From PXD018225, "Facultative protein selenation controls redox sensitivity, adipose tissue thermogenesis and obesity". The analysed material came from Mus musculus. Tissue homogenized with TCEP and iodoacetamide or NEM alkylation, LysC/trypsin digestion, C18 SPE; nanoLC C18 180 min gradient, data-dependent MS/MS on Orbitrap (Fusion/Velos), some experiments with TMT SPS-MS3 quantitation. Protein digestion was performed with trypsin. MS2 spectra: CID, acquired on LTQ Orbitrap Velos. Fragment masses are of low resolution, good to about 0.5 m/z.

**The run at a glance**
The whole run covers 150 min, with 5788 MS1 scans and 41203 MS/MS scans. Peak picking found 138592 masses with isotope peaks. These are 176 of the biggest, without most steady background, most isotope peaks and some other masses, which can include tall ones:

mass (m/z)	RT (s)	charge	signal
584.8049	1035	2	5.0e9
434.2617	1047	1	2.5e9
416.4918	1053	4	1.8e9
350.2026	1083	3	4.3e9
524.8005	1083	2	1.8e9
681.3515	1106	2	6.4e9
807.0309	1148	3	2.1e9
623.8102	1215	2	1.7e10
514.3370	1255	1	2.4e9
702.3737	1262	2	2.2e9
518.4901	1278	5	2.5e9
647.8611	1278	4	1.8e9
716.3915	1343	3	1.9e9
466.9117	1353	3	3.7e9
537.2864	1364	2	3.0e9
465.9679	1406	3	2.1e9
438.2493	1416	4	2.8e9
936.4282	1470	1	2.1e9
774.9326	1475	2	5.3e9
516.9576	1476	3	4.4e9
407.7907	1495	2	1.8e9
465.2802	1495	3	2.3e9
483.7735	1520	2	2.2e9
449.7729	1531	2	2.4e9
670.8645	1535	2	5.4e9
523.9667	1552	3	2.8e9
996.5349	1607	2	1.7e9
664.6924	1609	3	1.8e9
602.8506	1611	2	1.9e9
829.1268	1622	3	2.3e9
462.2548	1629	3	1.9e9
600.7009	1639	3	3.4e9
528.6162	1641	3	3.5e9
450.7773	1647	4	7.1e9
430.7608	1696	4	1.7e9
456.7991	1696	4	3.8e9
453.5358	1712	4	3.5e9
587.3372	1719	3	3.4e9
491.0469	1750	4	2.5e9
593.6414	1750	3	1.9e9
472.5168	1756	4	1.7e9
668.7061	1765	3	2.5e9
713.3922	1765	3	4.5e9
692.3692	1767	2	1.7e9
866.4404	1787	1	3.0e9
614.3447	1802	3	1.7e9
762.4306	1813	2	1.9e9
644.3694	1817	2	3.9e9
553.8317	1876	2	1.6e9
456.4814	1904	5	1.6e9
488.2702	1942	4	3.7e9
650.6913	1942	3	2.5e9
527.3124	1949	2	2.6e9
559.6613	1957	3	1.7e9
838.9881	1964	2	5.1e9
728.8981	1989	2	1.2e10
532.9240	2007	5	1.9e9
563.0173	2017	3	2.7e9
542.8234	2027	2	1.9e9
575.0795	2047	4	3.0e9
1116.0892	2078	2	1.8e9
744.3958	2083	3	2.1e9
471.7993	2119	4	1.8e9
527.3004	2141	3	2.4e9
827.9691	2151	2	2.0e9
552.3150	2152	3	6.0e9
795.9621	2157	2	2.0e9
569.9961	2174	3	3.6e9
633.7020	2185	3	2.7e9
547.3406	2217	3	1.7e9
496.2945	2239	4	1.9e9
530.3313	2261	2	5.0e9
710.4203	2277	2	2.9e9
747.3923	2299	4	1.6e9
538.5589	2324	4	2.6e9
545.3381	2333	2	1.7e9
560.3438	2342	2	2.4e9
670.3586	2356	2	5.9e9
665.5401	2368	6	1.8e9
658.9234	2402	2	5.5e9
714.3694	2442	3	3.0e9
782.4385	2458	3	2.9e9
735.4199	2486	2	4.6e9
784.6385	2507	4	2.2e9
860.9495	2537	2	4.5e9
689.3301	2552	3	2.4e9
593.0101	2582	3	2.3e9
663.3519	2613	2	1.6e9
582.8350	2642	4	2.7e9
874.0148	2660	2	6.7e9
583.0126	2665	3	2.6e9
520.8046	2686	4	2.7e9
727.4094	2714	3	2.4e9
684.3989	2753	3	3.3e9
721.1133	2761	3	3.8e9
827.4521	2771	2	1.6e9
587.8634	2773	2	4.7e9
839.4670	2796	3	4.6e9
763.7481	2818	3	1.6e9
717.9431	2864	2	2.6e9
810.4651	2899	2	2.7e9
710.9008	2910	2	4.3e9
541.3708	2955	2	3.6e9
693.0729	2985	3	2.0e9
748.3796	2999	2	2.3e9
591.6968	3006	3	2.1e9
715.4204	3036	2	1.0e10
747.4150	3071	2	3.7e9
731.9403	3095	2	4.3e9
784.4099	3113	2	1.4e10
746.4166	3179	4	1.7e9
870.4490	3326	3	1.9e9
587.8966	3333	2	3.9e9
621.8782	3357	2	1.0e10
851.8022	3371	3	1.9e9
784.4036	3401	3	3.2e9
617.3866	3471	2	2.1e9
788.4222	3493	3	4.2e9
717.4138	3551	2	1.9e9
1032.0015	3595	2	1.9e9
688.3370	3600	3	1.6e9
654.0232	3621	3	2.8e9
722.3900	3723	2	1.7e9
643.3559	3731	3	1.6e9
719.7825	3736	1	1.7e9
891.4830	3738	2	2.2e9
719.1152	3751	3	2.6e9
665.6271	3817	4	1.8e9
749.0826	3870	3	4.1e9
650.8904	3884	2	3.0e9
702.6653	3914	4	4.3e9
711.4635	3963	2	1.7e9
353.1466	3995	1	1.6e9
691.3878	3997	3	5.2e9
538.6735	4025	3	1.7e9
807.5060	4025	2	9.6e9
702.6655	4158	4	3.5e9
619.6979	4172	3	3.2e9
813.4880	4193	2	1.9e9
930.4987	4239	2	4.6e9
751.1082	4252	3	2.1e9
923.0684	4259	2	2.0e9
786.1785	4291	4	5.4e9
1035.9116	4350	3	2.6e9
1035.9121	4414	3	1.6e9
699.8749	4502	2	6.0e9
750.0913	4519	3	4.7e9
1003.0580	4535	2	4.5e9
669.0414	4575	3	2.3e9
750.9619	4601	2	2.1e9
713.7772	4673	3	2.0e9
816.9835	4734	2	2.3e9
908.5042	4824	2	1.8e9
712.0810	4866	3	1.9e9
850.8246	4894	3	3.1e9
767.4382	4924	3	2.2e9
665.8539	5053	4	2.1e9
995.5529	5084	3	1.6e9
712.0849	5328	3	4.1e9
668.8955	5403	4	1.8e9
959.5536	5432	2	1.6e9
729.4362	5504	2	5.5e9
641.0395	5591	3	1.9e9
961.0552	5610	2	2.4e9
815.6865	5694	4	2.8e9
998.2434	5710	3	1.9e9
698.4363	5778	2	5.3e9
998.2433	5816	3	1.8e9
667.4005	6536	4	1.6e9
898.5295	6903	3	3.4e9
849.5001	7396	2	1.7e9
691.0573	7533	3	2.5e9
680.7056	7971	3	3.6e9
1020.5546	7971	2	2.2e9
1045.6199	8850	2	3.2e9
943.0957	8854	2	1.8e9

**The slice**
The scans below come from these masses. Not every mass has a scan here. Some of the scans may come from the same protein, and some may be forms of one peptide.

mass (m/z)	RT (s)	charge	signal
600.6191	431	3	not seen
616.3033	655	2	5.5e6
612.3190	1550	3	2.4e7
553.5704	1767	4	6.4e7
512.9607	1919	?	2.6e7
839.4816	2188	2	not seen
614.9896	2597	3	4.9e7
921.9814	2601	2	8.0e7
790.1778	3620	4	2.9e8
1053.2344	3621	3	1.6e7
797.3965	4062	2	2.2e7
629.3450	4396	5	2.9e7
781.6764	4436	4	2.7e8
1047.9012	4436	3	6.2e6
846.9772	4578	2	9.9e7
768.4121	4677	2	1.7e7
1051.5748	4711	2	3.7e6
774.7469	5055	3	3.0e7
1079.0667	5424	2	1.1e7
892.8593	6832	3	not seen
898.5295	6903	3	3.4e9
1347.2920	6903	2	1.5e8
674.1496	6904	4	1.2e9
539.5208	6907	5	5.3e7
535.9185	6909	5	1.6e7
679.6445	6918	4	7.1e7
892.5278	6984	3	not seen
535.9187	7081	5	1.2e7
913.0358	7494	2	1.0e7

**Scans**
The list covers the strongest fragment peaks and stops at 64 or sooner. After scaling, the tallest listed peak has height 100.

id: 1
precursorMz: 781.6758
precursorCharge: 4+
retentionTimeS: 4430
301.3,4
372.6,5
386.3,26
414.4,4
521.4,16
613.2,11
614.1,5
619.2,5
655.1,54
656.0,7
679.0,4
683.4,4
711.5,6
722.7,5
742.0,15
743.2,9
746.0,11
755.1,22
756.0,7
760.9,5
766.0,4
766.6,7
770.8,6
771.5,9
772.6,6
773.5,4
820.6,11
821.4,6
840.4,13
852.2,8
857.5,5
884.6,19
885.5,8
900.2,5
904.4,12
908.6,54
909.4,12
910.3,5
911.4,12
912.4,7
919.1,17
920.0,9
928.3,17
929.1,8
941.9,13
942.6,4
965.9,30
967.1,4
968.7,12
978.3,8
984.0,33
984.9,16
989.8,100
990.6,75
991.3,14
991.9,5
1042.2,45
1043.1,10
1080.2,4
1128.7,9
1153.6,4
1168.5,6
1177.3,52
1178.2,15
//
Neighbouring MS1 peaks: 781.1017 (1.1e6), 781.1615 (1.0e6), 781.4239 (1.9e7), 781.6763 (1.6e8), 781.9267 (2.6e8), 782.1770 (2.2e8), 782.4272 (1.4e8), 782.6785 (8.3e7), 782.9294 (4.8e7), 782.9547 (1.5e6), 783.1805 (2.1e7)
Top candidate: [+229.1629]-ALK[+229.1629]PPC[+125.0477]DLSMQSVEIAGTTD[-18.0106]GIRR, 35%; [+229.1629]-ALK[+229.1629]PPC[+125.0477]DLSMQSVEIAGT[-18.0106]TDGIRR, 25%; [+229.1629]-ALK[+229.1629]PPC[+125.0477]DLSMQSVEIAGTT[-18.0106]DGIRR, 25%
The site of the modification is ambiguous.
Source protein: Long-chain-fatty-acid--CoA ligase 1 (Acsl1, P41216)
Identified fragments for the leading candidate: [(301.3, "b1"), (386.3, "a2 or b3++"), (414.4, "b2"), (521.4, "y10++"), (655.1, "b7++"), (679.0, "y13++"), (711.5, "b8++"), (755.1, "b9++"), (771.5, "b3"), (772.6, "b3 isotope"), (820.6, "b10++"), (840.4, "y8-NH3"), (852.2, "y16++"), (857.5, "y8"), (884.6, "b11++"), (904.4, "y22+++"), (908.6, "y17++"), (911.4, "y9-NH3"), (912.4, "y9-NH3 isotope"), (919.1, "b12-H2O++"), (928.3, "b12++ or y9"), (941.9, "y23+++"), (965.9, "y18++ or b5"), (968.7, "b13-H2O++"), (984.0, "b23+++"), (1042.2, "b14++"), (1080.2, "y19++"), (1128.7, "y20++"), (1177.3, "y21++")]

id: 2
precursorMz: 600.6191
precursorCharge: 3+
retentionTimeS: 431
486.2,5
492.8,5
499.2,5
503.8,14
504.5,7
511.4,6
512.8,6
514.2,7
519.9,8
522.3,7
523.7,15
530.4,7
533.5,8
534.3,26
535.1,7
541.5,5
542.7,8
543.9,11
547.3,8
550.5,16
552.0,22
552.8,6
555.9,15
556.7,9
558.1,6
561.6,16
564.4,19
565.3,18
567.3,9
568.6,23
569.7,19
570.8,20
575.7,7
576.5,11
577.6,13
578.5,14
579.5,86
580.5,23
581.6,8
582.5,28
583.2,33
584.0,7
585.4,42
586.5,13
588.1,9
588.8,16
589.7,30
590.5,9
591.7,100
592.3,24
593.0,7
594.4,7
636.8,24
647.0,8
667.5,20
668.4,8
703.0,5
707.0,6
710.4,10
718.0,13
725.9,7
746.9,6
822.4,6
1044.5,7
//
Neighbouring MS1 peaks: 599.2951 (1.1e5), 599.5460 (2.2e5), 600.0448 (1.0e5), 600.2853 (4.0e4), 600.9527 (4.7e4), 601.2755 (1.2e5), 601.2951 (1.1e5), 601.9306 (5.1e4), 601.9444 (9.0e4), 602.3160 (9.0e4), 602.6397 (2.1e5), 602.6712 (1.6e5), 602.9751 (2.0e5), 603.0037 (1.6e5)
Top candidate: no confident match

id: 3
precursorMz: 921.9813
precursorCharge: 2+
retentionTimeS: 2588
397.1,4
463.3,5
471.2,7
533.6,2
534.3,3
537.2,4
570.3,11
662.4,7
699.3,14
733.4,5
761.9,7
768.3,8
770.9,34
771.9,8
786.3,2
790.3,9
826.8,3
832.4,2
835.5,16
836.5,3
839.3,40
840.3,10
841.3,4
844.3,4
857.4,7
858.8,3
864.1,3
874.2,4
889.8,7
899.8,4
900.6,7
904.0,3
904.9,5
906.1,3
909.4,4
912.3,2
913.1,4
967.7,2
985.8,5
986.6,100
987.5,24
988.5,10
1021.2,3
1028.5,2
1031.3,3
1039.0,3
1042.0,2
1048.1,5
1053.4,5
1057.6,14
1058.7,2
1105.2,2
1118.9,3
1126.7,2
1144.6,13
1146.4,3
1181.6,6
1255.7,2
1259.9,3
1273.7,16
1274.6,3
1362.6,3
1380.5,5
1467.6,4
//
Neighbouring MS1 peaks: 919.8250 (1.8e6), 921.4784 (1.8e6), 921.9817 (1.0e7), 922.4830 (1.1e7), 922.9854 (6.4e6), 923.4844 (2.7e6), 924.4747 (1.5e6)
Top candidate: [+42.0106]-MEPAVESAPVGAQASK[+229.1629], 99%
Source protein: Isoform 2 of Hormone-sensitive lipase (Lipe, P54310-2) (or a close relative)
Identified fragments: [(463.3, "y2"), (471.2, "b4"), (534.3, "y3"), (570.3, "b5"), (662.4, "y4"), (699.3, "b6"), (733.4, "y5"), (768.3, "b7-H2O"), (770.9, "y14++"), (786.3, "b7"), (790.3, "y6"), (835.5, "y15++"), (839.3, "b8-H2O"), (840.3, "b8-H2O isotope"), (857.4, "b8"), (913.1, "precursor-H2O++"), (986.6, "y8"), (987.5, "y8 isotope"), (1053.4, "b10"), (1057.6, "y9"), (1058.7, "y9 isotope"), (1126.7, "y10-H2O"), (1144.6, "y10"), (1181.6, "b12"), (1255.7, "y11-H2O"), (1273.7, "y11"), (1274.6, "y11 isotope"), (1362.6, "b14-H2O"), (1380.5, "b14"), (1467.6, "b15")]

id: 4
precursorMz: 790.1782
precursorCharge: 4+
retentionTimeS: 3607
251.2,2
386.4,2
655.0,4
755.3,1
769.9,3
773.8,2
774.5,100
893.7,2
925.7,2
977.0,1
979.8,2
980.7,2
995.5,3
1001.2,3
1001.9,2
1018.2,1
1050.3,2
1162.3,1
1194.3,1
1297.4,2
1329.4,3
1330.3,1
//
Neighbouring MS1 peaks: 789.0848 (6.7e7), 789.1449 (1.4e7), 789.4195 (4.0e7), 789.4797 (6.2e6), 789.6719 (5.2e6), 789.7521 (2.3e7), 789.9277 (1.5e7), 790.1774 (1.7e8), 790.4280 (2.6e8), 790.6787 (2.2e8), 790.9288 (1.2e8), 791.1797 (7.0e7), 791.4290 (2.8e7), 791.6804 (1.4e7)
Top candidate: [+229.1629]-ALK[+229.1629]PPC[+125.0477]DLSM[+15.9949]QSVEIAGTTDGIRR, 90%
Source protein: Long-chain-fatty-acid--CoA ligase 1 (Acsl1, P41216)
Identified fragments: [(251.2, "y4++"), (655.0, "b7++"), (925.7, "y17++"), (995.5, "b23+++"), (1329.4, "b20++")]

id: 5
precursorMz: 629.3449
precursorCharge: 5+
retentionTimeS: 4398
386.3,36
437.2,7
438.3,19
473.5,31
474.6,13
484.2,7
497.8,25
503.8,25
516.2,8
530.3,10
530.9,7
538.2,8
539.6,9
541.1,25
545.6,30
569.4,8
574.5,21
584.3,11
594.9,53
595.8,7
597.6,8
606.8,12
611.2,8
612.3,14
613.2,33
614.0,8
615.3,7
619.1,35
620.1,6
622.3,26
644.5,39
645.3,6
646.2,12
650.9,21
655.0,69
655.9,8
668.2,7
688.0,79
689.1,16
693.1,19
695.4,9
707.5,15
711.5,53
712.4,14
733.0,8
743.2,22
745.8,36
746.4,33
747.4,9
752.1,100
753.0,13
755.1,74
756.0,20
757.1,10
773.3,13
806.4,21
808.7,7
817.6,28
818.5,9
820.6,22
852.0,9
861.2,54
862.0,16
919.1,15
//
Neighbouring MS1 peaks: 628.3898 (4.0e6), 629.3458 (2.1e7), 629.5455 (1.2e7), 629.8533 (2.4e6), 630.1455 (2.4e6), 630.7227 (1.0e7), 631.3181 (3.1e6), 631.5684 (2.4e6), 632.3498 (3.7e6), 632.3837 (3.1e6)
Top candidate: [+229.1629]-ALK[+229.1629]PPC[+125.0477]DLSMQSVEIAGTTDGIRR at M+1, 99%
Source protein: Long-chain-fatty-acid--CoA ligase 1 (Acsl1, P41216)
Identified fragments: [(386.3, "a2 or b3++"), (484.2, "y4-NH3"), (545.6, "y15+++"), (594.9, "y11++"), (597.6, "b6++"), (644.5, "y12++"), (655.0, "b7++"), (688.0, "y13++"), (711.5, "b8++"), (752.1, "y14++"), (755.1, "b9++"), (817.6, "y15++"), (820.6, "b10++"), (861.2, "y16++")]

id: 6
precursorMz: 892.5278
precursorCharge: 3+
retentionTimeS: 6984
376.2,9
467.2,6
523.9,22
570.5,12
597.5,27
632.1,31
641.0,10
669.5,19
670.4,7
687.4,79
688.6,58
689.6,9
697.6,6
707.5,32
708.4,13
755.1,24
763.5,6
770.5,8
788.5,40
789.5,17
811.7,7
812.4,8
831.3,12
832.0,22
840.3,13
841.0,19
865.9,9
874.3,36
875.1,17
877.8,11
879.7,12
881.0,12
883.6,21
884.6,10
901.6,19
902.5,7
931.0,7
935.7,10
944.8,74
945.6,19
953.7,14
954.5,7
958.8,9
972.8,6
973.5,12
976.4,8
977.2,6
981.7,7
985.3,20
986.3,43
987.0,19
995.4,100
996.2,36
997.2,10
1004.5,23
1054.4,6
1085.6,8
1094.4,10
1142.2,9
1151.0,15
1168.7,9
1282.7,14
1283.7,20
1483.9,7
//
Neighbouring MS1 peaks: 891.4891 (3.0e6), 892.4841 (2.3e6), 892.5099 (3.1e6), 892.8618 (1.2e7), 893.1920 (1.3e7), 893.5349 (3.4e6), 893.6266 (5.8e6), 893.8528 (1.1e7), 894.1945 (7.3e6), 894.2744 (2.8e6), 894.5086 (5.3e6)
Top candidate: [+229.1629]-GIAVHPELFSID[-18.0106]NGLLTPTLK[+229.1629], 50%; [+229.1629]-GIAVHPELFS[-18.0106]IDNGLLTPTLK[+229.1629], 25%
The site of the modification is ambiguous.
Source protein: Long-chain-fatty-acid--CoA ligase 1 (Acsl1, P41216), if the peptide is right
Identified fragments for the leading candidate: [(376.2, "y1"), (467.2, "b7++"), (523.9, "b8++"), (570.5, "b4"), (597.5, "b9++"), (632.1, "b10-H2O++"), (641.0, "b10++"), (669.5, "y4-H2O"), (687.4, "y4"), (697.6, "b11++"), (707.5, "b5"), (708.4, "b5 isotope"), (770.5, "y5-H2O"), (788.5, "y5"), (789.5, "y5 isotope"), (831.3, "b14++"), (883.6, "y6-H2O"), (884.6, "y6-H2O isotope"), (901.6, "y6"), (902.5, "y6 isotope"), (935.7, "b16-H2O++"), (944.8, "b16++"), (985.3, "y16++"), (986.3, "b17-H2O++"), (995.4, "b17++"), (1094.4, "b19++ or y18-H2O++"), (1151.0, "b20++"), (1168.7, "y9-NH3"), (1282.7, "y10")]

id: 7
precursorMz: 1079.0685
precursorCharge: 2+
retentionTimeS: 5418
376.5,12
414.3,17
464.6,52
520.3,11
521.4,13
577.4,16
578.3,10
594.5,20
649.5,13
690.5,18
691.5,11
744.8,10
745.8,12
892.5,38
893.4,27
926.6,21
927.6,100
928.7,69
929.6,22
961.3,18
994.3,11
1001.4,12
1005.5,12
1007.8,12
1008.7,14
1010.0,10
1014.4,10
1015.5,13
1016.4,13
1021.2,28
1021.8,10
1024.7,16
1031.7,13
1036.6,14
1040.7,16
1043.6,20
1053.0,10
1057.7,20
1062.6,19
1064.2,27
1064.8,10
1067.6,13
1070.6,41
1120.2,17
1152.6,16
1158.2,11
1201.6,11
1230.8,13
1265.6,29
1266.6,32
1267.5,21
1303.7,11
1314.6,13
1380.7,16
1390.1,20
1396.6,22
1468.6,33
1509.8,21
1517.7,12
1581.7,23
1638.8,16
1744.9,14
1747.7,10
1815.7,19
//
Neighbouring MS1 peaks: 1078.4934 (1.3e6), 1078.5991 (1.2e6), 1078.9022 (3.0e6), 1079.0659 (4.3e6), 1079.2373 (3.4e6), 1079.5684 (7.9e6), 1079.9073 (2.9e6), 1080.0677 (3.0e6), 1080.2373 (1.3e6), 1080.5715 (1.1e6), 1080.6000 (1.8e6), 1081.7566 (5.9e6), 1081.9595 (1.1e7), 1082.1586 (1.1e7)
Top candidate: [+229.1629]-LAYLSDEMNEIESGK[+229.1629], 99%
Source protein: Exosome complex exonuclease RRP44 (Dis3, Q9CSH3)
Identified fragments: [(414.3, "b2"), (520.3, "y3"), (577.4, "b3"), (649.5, "y4"), (690.5, "b4"), (892.5, "b6"), (893.4, "b6 isotope"), (1005.5, "y7"), (1152.6, "b8"), (1265.6, "y9"), (1266.6, "b9"), (1267.5, "b9 isotope"), (1380.7, "y10")]

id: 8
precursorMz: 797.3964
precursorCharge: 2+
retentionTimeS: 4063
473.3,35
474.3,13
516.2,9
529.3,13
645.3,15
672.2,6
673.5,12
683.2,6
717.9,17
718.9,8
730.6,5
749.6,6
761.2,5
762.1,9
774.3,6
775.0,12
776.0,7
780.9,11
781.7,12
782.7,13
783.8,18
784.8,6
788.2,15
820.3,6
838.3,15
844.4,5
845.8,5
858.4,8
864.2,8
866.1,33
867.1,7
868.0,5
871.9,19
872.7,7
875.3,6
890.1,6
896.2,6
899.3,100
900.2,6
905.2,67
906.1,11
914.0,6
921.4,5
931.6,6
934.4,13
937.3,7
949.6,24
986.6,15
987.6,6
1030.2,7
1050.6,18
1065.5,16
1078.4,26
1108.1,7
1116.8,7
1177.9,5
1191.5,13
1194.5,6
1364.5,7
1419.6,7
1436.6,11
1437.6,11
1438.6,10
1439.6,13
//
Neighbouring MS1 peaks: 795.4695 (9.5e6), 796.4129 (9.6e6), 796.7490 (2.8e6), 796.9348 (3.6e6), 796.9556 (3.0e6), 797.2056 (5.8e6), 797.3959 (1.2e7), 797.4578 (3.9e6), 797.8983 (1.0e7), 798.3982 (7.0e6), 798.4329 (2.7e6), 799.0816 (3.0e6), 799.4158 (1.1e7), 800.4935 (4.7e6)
Top candidate: [+229.1629]-GLQ[+0.9840]GSFEELC[+125.0477]R, 99%
Source protein: Long-chain-fatty-acid--CoA ligase 1 (Acsl1, P41216)
Identified fragments: [(516.2, "y3"), (529.3, "b3"), (645.3, "y4"), (673.5, "b5"), (774.3, "y5"), (820.3, "b6"), (921.4, "y6"), (931.6, "b7-H2O"), (949.6, "b7"), (1065.5, "y8"), (1078.4, "b8"), (1191.5, "b9"), (1194.5, "y9"), (1419.6, "b10")]

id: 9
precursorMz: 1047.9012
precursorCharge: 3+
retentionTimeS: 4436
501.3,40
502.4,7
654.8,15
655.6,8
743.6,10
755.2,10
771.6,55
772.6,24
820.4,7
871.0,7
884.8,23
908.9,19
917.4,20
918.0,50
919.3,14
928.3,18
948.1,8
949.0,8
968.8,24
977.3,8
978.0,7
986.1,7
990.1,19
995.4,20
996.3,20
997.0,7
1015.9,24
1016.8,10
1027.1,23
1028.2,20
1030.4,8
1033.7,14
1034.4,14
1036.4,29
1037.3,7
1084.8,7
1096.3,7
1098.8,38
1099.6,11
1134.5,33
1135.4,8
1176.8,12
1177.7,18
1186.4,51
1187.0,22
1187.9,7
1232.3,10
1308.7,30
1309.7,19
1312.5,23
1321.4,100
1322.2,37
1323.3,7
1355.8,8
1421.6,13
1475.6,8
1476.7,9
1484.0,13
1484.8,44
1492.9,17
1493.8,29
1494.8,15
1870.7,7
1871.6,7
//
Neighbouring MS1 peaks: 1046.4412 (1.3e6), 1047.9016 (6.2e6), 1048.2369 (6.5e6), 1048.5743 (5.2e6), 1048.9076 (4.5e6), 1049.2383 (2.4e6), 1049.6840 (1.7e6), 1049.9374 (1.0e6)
Against scan 4, the neutral mass is about 16.00 Da lighter. Shared peaks include scan 4's b7++. Shifted by that mass, divided by the ion's charge: that scan's b20++ to 1321.4, b23+++ to 990.1, y17++ to 917.4.
Top candidate: [+229.1629]-ALK[+229.1629]PPC[+125.0477]DLSMQSVEIAGTTDGIRR, 99%
Source protein: Long-chain-fatty-acid--CoA ligase 1 (Acsl1, P41216)
Identified fragments: [(501.3, "y4"), (502.4, "y4 isotope"), (654.8, "b7++"), (743.6, "a3 or y14-NH3++"), (755.2, "b9++"), (771.6, "b3"), (772.6, "b3 isotope"), (820.4, "b10++"), (884.8, "b11++"), (917.4, "y17++"), (928.3, "b12++"), (948.1, "y23+++"), (968.8, "b13-H2O++"), (978.0, "b13++"), (990.1, "b23+++"), (1098.8, "b15++"), (1134.5, "b16++"), (1186.4, "y21++"), (1308.7, "b7"), (1309.7, "b7 isotope"), (1321.4, "b20++"), (1355.8, "y22-H2O++"), (1421.6, "y23++")]

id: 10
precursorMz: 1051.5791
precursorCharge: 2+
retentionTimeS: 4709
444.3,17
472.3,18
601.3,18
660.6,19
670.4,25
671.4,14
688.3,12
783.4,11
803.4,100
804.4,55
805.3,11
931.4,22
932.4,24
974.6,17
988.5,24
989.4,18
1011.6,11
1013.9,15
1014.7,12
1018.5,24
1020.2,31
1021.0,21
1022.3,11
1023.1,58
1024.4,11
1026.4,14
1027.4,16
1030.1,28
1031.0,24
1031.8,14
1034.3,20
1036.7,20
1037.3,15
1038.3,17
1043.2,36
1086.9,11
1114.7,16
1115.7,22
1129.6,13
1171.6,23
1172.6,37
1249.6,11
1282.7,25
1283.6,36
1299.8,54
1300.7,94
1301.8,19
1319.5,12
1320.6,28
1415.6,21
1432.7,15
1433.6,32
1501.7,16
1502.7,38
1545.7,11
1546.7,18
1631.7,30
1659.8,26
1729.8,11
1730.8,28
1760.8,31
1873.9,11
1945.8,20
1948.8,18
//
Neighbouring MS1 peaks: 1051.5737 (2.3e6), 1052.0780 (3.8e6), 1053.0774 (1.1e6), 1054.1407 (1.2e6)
Top candidate: [+229.1629]-IEESDQGPYAIILAPTR, 99%
Source protein: Probable ATP-dependent RNA helicase DDX23 (Ddx23, D3Z0M9)
Identified fragments: [(444.3, "y4 or a2"), (472.3, "b2"), (601.3, "b3"), (670.4, "y6 or b4-H2O"), (688.3, "b4"), (783.4, "y7"), (803.4, "b5"), (804.4, "b5 isotope"), (931.4, "b6"), (988.5, "b7"), (989.4, "b7 isotope"), (1114.7, "y10"), (1171.6, "y11"), (1299.8, "y12"), (1319.5, "b10"), (1415.6, "b11-NH3"), (1432.7, "b11"), (1501.7, "y14"), (1545.7, "b12"), (1729.8, "b14")]

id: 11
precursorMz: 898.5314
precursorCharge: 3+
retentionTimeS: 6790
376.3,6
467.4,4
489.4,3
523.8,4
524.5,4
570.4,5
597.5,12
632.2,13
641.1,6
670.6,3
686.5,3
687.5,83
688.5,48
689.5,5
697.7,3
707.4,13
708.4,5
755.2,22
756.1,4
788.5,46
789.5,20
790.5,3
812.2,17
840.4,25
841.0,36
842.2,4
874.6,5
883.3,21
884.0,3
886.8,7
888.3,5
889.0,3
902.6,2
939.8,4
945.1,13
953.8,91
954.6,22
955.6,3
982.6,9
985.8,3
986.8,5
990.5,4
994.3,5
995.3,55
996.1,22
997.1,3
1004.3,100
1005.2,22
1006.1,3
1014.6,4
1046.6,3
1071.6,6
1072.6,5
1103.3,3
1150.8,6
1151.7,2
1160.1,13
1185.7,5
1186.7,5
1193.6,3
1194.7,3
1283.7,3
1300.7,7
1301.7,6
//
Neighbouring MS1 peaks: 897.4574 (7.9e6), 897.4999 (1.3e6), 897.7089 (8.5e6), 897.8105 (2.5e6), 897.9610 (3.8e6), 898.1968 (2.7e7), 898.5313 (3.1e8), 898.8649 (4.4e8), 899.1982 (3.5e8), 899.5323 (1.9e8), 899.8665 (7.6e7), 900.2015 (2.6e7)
Top candidate: [+229.1629]-GIAVHPELFSIDNGLLTPTLK[+229.1629], 99%
Source protein: Long-chain-fatty-acid--CoA ligase 1 (Acsl1, P41216)
Identified fragments: [(376.3, "y1"), (489.4, "y2"), (523.8, "b8++"), (570.4, "b4"), (597.5, "b9++"), (687.5, "y4"), (688.5, "y4 isotope"), (707.4, "b5 or y11++"), (755.2, "b12++"), (788.5, "y5"), (789.5, "y5 isotope"), (812.2, "b13++"), (840.4, "b14++"), (953.8, "b16++"), (994.3, "y16++"), (995.3, "b17-H2O++"), (1004.3, "b17++"), (1014.6, "y7"), (1046.6, "b8"), (1071.6, "y8"), (1072.6, "y8 isotope"), (1160.1, "b20++"), (1185.7, "y9"), (1193.6, "b9"), (1194.7, "b9 isotope"), (1300.7, "y10"), (1301.7, "y10 isotope")]

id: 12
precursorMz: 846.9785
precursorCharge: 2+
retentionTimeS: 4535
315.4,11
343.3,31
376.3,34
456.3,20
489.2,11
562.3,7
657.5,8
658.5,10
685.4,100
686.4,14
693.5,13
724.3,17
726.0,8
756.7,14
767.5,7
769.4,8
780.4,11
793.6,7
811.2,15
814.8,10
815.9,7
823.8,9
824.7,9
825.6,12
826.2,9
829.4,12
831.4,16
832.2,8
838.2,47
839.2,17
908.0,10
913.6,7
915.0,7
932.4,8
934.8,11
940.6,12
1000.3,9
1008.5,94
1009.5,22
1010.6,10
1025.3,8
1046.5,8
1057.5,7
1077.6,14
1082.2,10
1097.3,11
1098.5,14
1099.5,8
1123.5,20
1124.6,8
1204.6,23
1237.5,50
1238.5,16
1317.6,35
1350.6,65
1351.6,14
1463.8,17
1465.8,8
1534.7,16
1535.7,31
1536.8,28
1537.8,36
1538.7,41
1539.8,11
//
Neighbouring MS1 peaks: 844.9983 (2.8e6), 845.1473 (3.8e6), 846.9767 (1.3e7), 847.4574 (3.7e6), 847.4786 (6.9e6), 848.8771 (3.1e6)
Top candidate: [+229.1629]-IINDC[+125.0477]SGFIK[+229.1629], 99%
Source protein: Long-chain-fatty-acid--CoA ligase 1 (Acsl1, P41216)
Identified fragments: [(315.4, "a1"), (343.3, "b1"), (376.3, "y1"), (456.3, "b2"), (489.2, "y2"), (562.3, "y7++"), (657.5, "a4"), (685.4, "b4"), (686.4, "b4 isotope"), (693.5, "y4"), (780.4, "y5"), (838.2, "precursor-H2O++"), (913.6, "b5"), (1000.3, "b6"), (1008.5, "y6"), (1009.5, "y6 isotope"), (1057.5, "b7"), (1123.5, "y7"), (1124.6, "y7 isotope"), (1204.6, "b8"), (1237.5, "y8"), (1238.5, "y8 isotope"), (1317.6, "b9"), (1350.6, "y9"), (1351.6, "y9 isotope")]

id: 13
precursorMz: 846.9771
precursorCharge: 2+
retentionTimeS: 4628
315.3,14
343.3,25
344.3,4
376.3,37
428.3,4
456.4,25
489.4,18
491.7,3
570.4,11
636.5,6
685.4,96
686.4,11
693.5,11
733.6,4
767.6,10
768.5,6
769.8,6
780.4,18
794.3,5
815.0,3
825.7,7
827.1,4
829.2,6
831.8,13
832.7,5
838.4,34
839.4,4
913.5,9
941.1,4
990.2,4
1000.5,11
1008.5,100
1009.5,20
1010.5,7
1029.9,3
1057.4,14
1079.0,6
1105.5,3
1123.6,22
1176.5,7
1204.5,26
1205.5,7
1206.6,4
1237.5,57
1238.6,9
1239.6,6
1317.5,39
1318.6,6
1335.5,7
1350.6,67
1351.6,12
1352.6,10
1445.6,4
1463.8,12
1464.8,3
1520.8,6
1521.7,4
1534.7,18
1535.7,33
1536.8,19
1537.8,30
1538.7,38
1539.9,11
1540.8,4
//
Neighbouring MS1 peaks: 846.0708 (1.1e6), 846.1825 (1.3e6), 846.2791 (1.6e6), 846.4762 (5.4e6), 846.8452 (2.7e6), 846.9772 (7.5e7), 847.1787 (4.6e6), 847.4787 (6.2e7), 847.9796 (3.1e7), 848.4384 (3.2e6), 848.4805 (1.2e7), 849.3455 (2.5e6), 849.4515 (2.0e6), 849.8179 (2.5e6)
Same precursor as scan 12, but 2 min later. Shared peaks include scan 12's y1, y2, y4, y5, y6, y7, y8 and y9.
Top candidate: [+229.1629]-IINDC[+125.0477]SGFIK[+229.1629], 99%
Source protein: Long-chain-fatty-acid--CoA ligase 1 (Acsl1, P41216)
Identified fragments: [(315.3, "a1"), (343.3, "b1"), (376.3, "y1"), (428.3, "a2"), (456.4, "b2"), (489.4, "y2"), (570.4, "b3"), (636.5, "y3"), (685.4, "b4"), (686.4, "b4 isotope"), (693.5, "y4"), (780.4, "y5"), (838.4, "precursor-H2O++"), (913.5, "b5"), (1000.5, "b6"), (1008.5, "y6"), (1009.5, "y6 isotope"), (1057.4, "b7"), (1105.5, "y7-H2O"), (1123.6, "y7"), (1176.5, "a8"), (1204.5, "b8"), (1205.5, "b8 isotope"), (1237.5, "y8"), (1238.6, "y8 isotope"), (1317.5, "b9"), (1318.6, "b9 isotope"), (1350.6, "y9"), (1351.6, "y9 isotope")]

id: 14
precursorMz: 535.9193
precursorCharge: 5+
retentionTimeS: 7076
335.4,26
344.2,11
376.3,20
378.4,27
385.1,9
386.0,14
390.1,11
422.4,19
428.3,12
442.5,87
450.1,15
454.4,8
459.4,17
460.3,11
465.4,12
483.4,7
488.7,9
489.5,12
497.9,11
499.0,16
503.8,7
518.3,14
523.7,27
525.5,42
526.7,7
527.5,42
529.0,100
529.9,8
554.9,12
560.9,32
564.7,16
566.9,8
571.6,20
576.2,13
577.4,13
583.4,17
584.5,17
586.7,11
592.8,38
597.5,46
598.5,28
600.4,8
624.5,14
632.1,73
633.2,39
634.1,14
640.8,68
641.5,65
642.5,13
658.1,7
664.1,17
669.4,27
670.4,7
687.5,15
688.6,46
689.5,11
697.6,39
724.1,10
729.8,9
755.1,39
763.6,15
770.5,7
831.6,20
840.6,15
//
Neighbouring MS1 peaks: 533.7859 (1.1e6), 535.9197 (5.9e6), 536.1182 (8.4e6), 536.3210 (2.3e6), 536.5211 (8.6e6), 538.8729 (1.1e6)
Top candidate: unknown

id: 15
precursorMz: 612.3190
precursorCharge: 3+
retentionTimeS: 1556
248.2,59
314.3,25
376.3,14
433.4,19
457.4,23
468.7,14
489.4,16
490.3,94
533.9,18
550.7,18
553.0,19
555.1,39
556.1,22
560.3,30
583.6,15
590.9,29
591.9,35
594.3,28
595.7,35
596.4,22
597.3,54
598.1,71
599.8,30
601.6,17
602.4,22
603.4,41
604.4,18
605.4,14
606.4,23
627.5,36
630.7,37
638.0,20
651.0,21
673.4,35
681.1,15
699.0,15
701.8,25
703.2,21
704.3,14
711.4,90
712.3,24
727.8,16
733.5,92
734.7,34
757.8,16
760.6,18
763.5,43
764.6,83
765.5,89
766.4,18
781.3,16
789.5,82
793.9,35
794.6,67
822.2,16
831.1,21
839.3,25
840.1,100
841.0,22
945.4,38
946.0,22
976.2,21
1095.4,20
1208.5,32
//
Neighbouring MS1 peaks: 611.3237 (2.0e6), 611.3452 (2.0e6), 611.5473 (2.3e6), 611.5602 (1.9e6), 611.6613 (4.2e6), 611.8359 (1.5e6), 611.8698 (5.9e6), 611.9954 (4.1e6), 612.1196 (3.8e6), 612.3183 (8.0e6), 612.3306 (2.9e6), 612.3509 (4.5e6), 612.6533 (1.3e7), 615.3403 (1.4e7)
Top candidate: [+229.1629]-MGYNAC[+125.0477]TLHGGK[+229.1629], 90%
Source protein: Probable ATP-dependent RNA helicase DDX23 (Ddx23, D3Z0M9)
Identified fragments: [(314.3, "y4++"), (376.3, "y1"), (433.4, "y2"), (490.3, "y3"), (606.4, "precursor-H2O+++"), (627.5, "y4"), (673.4, "b9++"), (701.8, "b10++"), (1095.4, "b7"), (1208.5, "b8")]

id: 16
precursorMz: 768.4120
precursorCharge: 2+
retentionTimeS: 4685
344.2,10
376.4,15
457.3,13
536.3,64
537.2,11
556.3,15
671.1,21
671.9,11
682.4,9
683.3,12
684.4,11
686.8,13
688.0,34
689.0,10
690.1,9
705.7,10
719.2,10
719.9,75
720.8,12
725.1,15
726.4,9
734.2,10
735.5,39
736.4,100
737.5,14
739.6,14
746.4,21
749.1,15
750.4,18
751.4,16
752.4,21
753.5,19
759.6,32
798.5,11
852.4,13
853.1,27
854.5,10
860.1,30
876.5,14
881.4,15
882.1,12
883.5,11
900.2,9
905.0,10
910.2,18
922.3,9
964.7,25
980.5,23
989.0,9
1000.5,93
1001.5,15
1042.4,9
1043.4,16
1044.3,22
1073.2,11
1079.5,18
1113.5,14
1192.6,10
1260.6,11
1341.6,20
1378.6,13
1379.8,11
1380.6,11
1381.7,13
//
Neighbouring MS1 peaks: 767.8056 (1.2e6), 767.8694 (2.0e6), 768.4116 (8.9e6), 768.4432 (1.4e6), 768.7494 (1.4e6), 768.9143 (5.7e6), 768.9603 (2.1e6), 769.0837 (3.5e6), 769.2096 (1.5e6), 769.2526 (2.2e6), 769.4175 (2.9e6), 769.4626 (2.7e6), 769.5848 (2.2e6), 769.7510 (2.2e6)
Top candidate: [+229.1629]-NLVC[+125.0477]TDLFTR, 99%
Source protein: Probable ATP-dependent RNA helicase DDX6 (Ddx6, P54823)
Identified fragments: [(344.2, "b1"), (457.3, "b2"), (536.3, "y4"), (537.2, "y4 isotope"), (556.3, "b3"), (752.4, "y6"), (759.6, "precursor-H2O++"), (980.5, "y7"), (1000.5, "b6"), (1001.5, "b6 isotope"), (1079.5, "y8"), (1113.5, "b7"), (1192.6, "y9"), (1260.6, "b8")]

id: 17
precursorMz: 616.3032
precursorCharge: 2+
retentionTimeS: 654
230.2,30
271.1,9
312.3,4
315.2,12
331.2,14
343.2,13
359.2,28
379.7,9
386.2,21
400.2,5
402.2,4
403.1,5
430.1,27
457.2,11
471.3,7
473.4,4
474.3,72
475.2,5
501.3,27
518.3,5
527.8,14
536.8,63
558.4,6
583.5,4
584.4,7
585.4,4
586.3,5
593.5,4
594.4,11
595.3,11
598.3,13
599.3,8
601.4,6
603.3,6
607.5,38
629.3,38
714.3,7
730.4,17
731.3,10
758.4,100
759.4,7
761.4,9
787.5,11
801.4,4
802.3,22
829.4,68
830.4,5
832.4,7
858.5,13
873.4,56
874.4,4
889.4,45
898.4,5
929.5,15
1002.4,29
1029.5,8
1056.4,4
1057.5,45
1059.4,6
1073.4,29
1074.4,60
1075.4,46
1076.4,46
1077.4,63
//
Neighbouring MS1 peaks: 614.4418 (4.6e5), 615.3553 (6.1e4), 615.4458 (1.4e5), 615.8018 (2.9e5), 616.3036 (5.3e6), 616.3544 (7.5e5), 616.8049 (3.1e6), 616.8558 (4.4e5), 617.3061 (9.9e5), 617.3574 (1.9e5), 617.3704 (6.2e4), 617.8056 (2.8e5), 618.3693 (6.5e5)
Top candidate: [+229.1629]-EAAQEAC[+125.0477]R, 99%
Source protein: Mitochondrial intermediate peptidase (Mipep, A6H611)
Identified fragments: [(331.2, "a1"), (359.2, "b1"), (386.2, "y2-NH3"), (402.2, "a2"), (403.1, "y2"), (430.1, "b2"), (457.2, "y3-NH3"), (473.4, "a3"), (474.3, "y3"), (475.2, "y3 isotope"), (501.3, "b3"), (601.4, "a4"), (603.3, "y4"), (607.5, "precursor-H2O++"), (629.3, "b4"), (714.3, "y5-NH3"), (730.4, "a5"), (731.3, "y5"), (758.4, "b5"), (759.4, "b5 isotope"), (801.4, "a6"), (802.3, "y6"), (829.4, "b6"), (830.4, "b6 isotope"), (873.4, "y7"), (874.4, "y7 isotope"), (1029.5, "a7"), (1057.5, "b7")]

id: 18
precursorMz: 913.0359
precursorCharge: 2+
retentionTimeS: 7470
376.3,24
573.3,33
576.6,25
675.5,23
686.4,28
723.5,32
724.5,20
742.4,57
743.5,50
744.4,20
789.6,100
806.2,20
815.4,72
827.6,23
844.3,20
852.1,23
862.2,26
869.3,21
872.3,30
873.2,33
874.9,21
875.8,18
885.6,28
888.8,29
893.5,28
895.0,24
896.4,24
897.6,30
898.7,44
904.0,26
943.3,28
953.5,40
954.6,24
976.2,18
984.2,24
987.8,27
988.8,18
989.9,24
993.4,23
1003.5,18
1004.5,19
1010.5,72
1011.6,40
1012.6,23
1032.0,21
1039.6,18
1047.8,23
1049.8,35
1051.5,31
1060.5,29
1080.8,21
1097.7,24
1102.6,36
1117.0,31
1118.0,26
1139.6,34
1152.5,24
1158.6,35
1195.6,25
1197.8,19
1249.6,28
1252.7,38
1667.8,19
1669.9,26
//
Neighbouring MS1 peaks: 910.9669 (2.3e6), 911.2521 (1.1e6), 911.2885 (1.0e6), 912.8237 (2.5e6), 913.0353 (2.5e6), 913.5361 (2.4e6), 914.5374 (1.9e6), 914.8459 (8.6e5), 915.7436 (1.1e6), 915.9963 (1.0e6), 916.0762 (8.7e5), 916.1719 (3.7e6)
Top candidate: [+229.1629]-ETLLEGMVFSLK[+229.1629], 99%
Source protein: Low density lipoprotein receptor adapter protein 1 (Ldlrap1, Q8C142)
Identified fragments: [(376.3, "y1"), (573.3, "b3"), (686.4, "b4"), (723.5, "y4"), (815.4, "b5"), (904.0, "precursor-H2O++"), (953.5, "y6"), (954.6, "y6 isotope"), (1003.5, "b7"), (1010.5, "y7"), (1011.6, "y7 isotope"), (1102.6, "b8"), (1139.6, "y8"), (1249.6, "b9"), (1252.7, "y9")]

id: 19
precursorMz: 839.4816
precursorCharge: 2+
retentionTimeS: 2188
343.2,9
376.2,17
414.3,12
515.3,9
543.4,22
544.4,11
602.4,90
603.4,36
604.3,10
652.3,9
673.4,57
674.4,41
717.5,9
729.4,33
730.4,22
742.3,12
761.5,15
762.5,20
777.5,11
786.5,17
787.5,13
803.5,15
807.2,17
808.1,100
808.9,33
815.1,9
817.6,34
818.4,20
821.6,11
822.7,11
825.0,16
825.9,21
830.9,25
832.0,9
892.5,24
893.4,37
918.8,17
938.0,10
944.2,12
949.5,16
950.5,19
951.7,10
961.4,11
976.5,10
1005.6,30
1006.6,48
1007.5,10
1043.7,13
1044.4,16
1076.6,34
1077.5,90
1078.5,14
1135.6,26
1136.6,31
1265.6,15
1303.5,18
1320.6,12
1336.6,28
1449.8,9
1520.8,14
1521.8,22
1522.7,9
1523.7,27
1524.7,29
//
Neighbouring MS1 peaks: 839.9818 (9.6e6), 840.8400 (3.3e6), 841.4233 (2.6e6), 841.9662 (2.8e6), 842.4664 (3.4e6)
Top candidate: [+229.1629]-LAQ[+0.9840]GEYIAPEK[+229.1629], 99%
Source protein: Long-chain-fatty-acid--CoA ligase 1 (Acsl1, P41216) (or a close relative)
Identified fragments: [(343.2, "b1"), (376.2, "y1"), (414.3, "b2"), (515.3, "a3"), (543.4, "b3"), (602.4, "y3"), (603.4, "y3 isotope"), (673.4, "y4"), (729.4, "b5"), (786.5, "y5"), (892.5, "b6"), (949.5, "y6"), (1005.6, "b7"), (1076.6, "b8"), (1135.6, "y8")]

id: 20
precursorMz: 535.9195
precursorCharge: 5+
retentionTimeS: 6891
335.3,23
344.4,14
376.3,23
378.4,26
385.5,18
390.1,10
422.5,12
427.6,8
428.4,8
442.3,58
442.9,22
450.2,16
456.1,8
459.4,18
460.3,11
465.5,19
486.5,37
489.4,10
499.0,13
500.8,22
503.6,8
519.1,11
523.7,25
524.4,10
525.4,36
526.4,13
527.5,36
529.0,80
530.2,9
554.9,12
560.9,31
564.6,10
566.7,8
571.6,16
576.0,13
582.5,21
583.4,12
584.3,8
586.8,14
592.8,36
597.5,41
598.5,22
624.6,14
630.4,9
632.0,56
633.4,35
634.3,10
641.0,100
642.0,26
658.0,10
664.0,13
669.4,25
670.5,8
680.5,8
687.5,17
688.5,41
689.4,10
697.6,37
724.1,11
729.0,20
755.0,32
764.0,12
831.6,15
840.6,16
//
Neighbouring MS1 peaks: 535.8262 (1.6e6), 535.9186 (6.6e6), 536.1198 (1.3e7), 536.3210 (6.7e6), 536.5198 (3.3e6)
Top candidate: not identified

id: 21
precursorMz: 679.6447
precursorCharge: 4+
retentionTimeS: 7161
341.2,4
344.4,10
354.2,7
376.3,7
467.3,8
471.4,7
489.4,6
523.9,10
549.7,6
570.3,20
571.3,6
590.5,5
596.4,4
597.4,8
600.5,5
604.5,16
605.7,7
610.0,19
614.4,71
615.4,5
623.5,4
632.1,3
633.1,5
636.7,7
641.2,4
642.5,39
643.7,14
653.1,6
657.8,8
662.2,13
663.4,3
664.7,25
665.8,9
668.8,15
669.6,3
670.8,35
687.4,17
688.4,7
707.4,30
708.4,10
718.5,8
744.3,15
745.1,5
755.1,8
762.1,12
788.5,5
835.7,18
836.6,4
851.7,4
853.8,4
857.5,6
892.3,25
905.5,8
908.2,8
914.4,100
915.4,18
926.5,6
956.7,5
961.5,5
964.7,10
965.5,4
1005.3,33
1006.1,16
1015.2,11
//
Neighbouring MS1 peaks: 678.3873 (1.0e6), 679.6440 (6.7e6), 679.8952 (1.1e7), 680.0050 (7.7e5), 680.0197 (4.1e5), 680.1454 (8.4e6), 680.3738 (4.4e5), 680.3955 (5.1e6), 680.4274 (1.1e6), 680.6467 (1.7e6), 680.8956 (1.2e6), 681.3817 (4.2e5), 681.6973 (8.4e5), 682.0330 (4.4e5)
Top candidate: no peptide assigned

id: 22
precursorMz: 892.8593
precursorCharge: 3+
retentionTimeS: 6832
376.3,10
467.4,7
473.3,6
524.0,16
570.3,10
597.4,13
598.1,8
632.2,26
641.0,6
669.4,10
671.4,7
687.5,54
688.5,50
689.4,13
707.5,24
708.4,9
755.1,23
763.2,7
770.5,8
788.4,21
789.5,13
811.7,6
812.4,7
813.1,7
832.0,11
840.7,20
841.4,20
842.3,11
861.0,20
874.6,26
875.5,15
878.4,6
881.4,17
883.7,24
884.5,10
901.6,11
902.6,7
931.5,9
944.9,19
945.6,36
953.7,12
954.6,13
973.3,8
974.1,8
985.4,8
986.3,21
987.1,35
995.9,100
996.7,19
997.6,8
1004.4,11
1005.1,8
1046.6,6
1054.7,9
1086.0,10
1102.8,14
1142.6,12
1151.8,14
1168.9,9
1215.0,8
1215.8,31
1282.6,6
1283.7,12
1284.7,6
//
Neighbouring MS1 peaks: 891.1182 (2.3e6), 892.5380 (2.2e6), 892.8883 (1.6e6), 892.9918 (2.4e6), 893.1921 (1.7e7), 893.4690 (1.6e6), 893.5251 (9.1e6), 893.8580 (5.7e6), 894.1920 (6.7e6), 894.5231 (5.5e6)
Top candidate: not identified

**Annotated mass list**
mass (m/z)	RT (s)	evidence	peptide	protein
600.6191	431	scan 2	not assigned	-
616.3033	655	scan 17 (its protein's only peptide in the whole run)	[+229.1629]-EAAQEAC[+125.0477]R	Mipep (rests on one peptide)
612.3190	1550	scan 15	[+229.1629]-MGYNAC[+125.0477]TLHGGK[+229.1629]	Ddx23
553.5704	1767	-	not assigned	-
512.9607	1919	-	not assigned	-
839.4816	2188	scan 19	[+229.1629]-LAQ[+0.9840]GEYIAPEK[+229.1629]	Acsl1 (or a close relative)
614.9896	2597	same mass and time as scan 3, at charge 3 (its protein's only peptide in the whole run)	[+42.0106]-MEPAVESAPVGAQASK[+229.1629]	Lipe (or a close relative) (rests on one peptide)
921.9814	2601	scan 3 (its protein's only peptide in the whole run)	[+42.0106]-MEPAVESAPVGAQASK[+229.1629]	Lipe (or a close relative) (rests on one peptide)
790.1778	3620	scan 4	[+229.1629]-ALK[+229.1629]PPC[+125.0477]DLSM[+15.9949]QSVEIAGTTDGIRR	Acsl1
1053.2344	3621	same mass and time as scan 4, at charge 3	[+229.1629]-ALK[+229.1629]PPC[+125.0477]DLSM[+15.9949]QSVEIAGTTDGIRR	Acsl1
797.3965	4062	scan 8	[+229.1629]-GLQ[+0.9840]GSFEELC[+125.0477]R	Acsl1
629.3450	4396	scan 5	[+229.1629]-ALK[+229.1629]PPC[+125.0477]DLSMQSVEIAGTTDGIRR at M+1	Acsl1
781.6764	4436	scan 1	[+229.1629]-ALK[+229.1629]PPC[+125.0477]DLSMQSVEIAGTTD[-18.0106]GIRR (site uncertain)	Acsl1
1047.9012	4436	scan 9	[+229.1629]-ALK[+229.1629]PPC[+125.0477]DLSMQSVEIAGTTDGIRR	Acsl1
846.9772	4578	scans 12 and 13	[+229.1629]-IINDC[+125.0477]SGFIK[+229.1629]	Acsl1
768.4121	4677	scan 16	[+229.1629]-NLVC[+125.0477]TDLFTR	Ddx6
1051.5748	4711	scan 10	[+229.1629]-IEESDQGPYAIILAPTR	Ddx23
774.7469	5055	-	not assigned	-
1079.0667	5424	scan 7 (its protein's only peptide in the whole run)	[+229.1629]-LAYLSDEMNEIESGK[+229.1629]	Dis3 (rests on one peptide)
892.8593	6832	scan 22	not assigned	-
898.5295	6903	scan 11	[+229.1629]-GIAVHPELFSIDNGLLTPTLK[+229.1629]	Acsl1
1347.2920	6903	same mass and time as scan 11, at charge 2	[+229.1629]-GIAVHPELFSIDNGLLTPTLK[+229.1629]	Acsl1
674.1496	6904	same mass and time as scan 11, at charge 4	[+229.1629]-GIAVHPELFSIDNGLLTPTLK[+229.1629]	Acsl1
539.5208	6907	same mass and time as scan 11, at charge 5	[+229.1629]-GIAVHPELFSIDNGLLTPTLK[+229.1629]	Acsl1
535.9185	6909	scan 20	not assigned	-
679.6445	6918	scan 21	not assigned	-
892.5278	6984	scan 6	[+229.1629]-GIAVHPELFSID[-18.0106]NGLLTPTLK[+229.1629] (uncertain)	Acsl1, if the peptide is right
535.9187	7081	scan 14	not assigned	-
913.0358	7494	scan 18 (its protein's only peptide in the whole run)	[+229.1629]-ETLLEGMVFSLK[+229.1629]	Ldlrap1 (rests on one peptide)

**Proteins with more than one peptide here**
- Scans 1, 4, 5, 8, 9, 11, 12, 13 and 19: 5 peptides of Long-chain-fatty-acid--CoA ligase 1 (Acsl1, P41216). These scans cover residues 50-73, 294-303, 563-573, 617-627 and 656-676 of its 699 residues. 1 of the peptides could also come from a close relative. Scan 6 may belong here too.
- Scans 10 and 15: 2 peptides of Probable ATP-dependent RNA helicase DDX23 (Ddx23, D3Z0M9). These scans cover residues 461-477 and 686-697 of its 819 residues.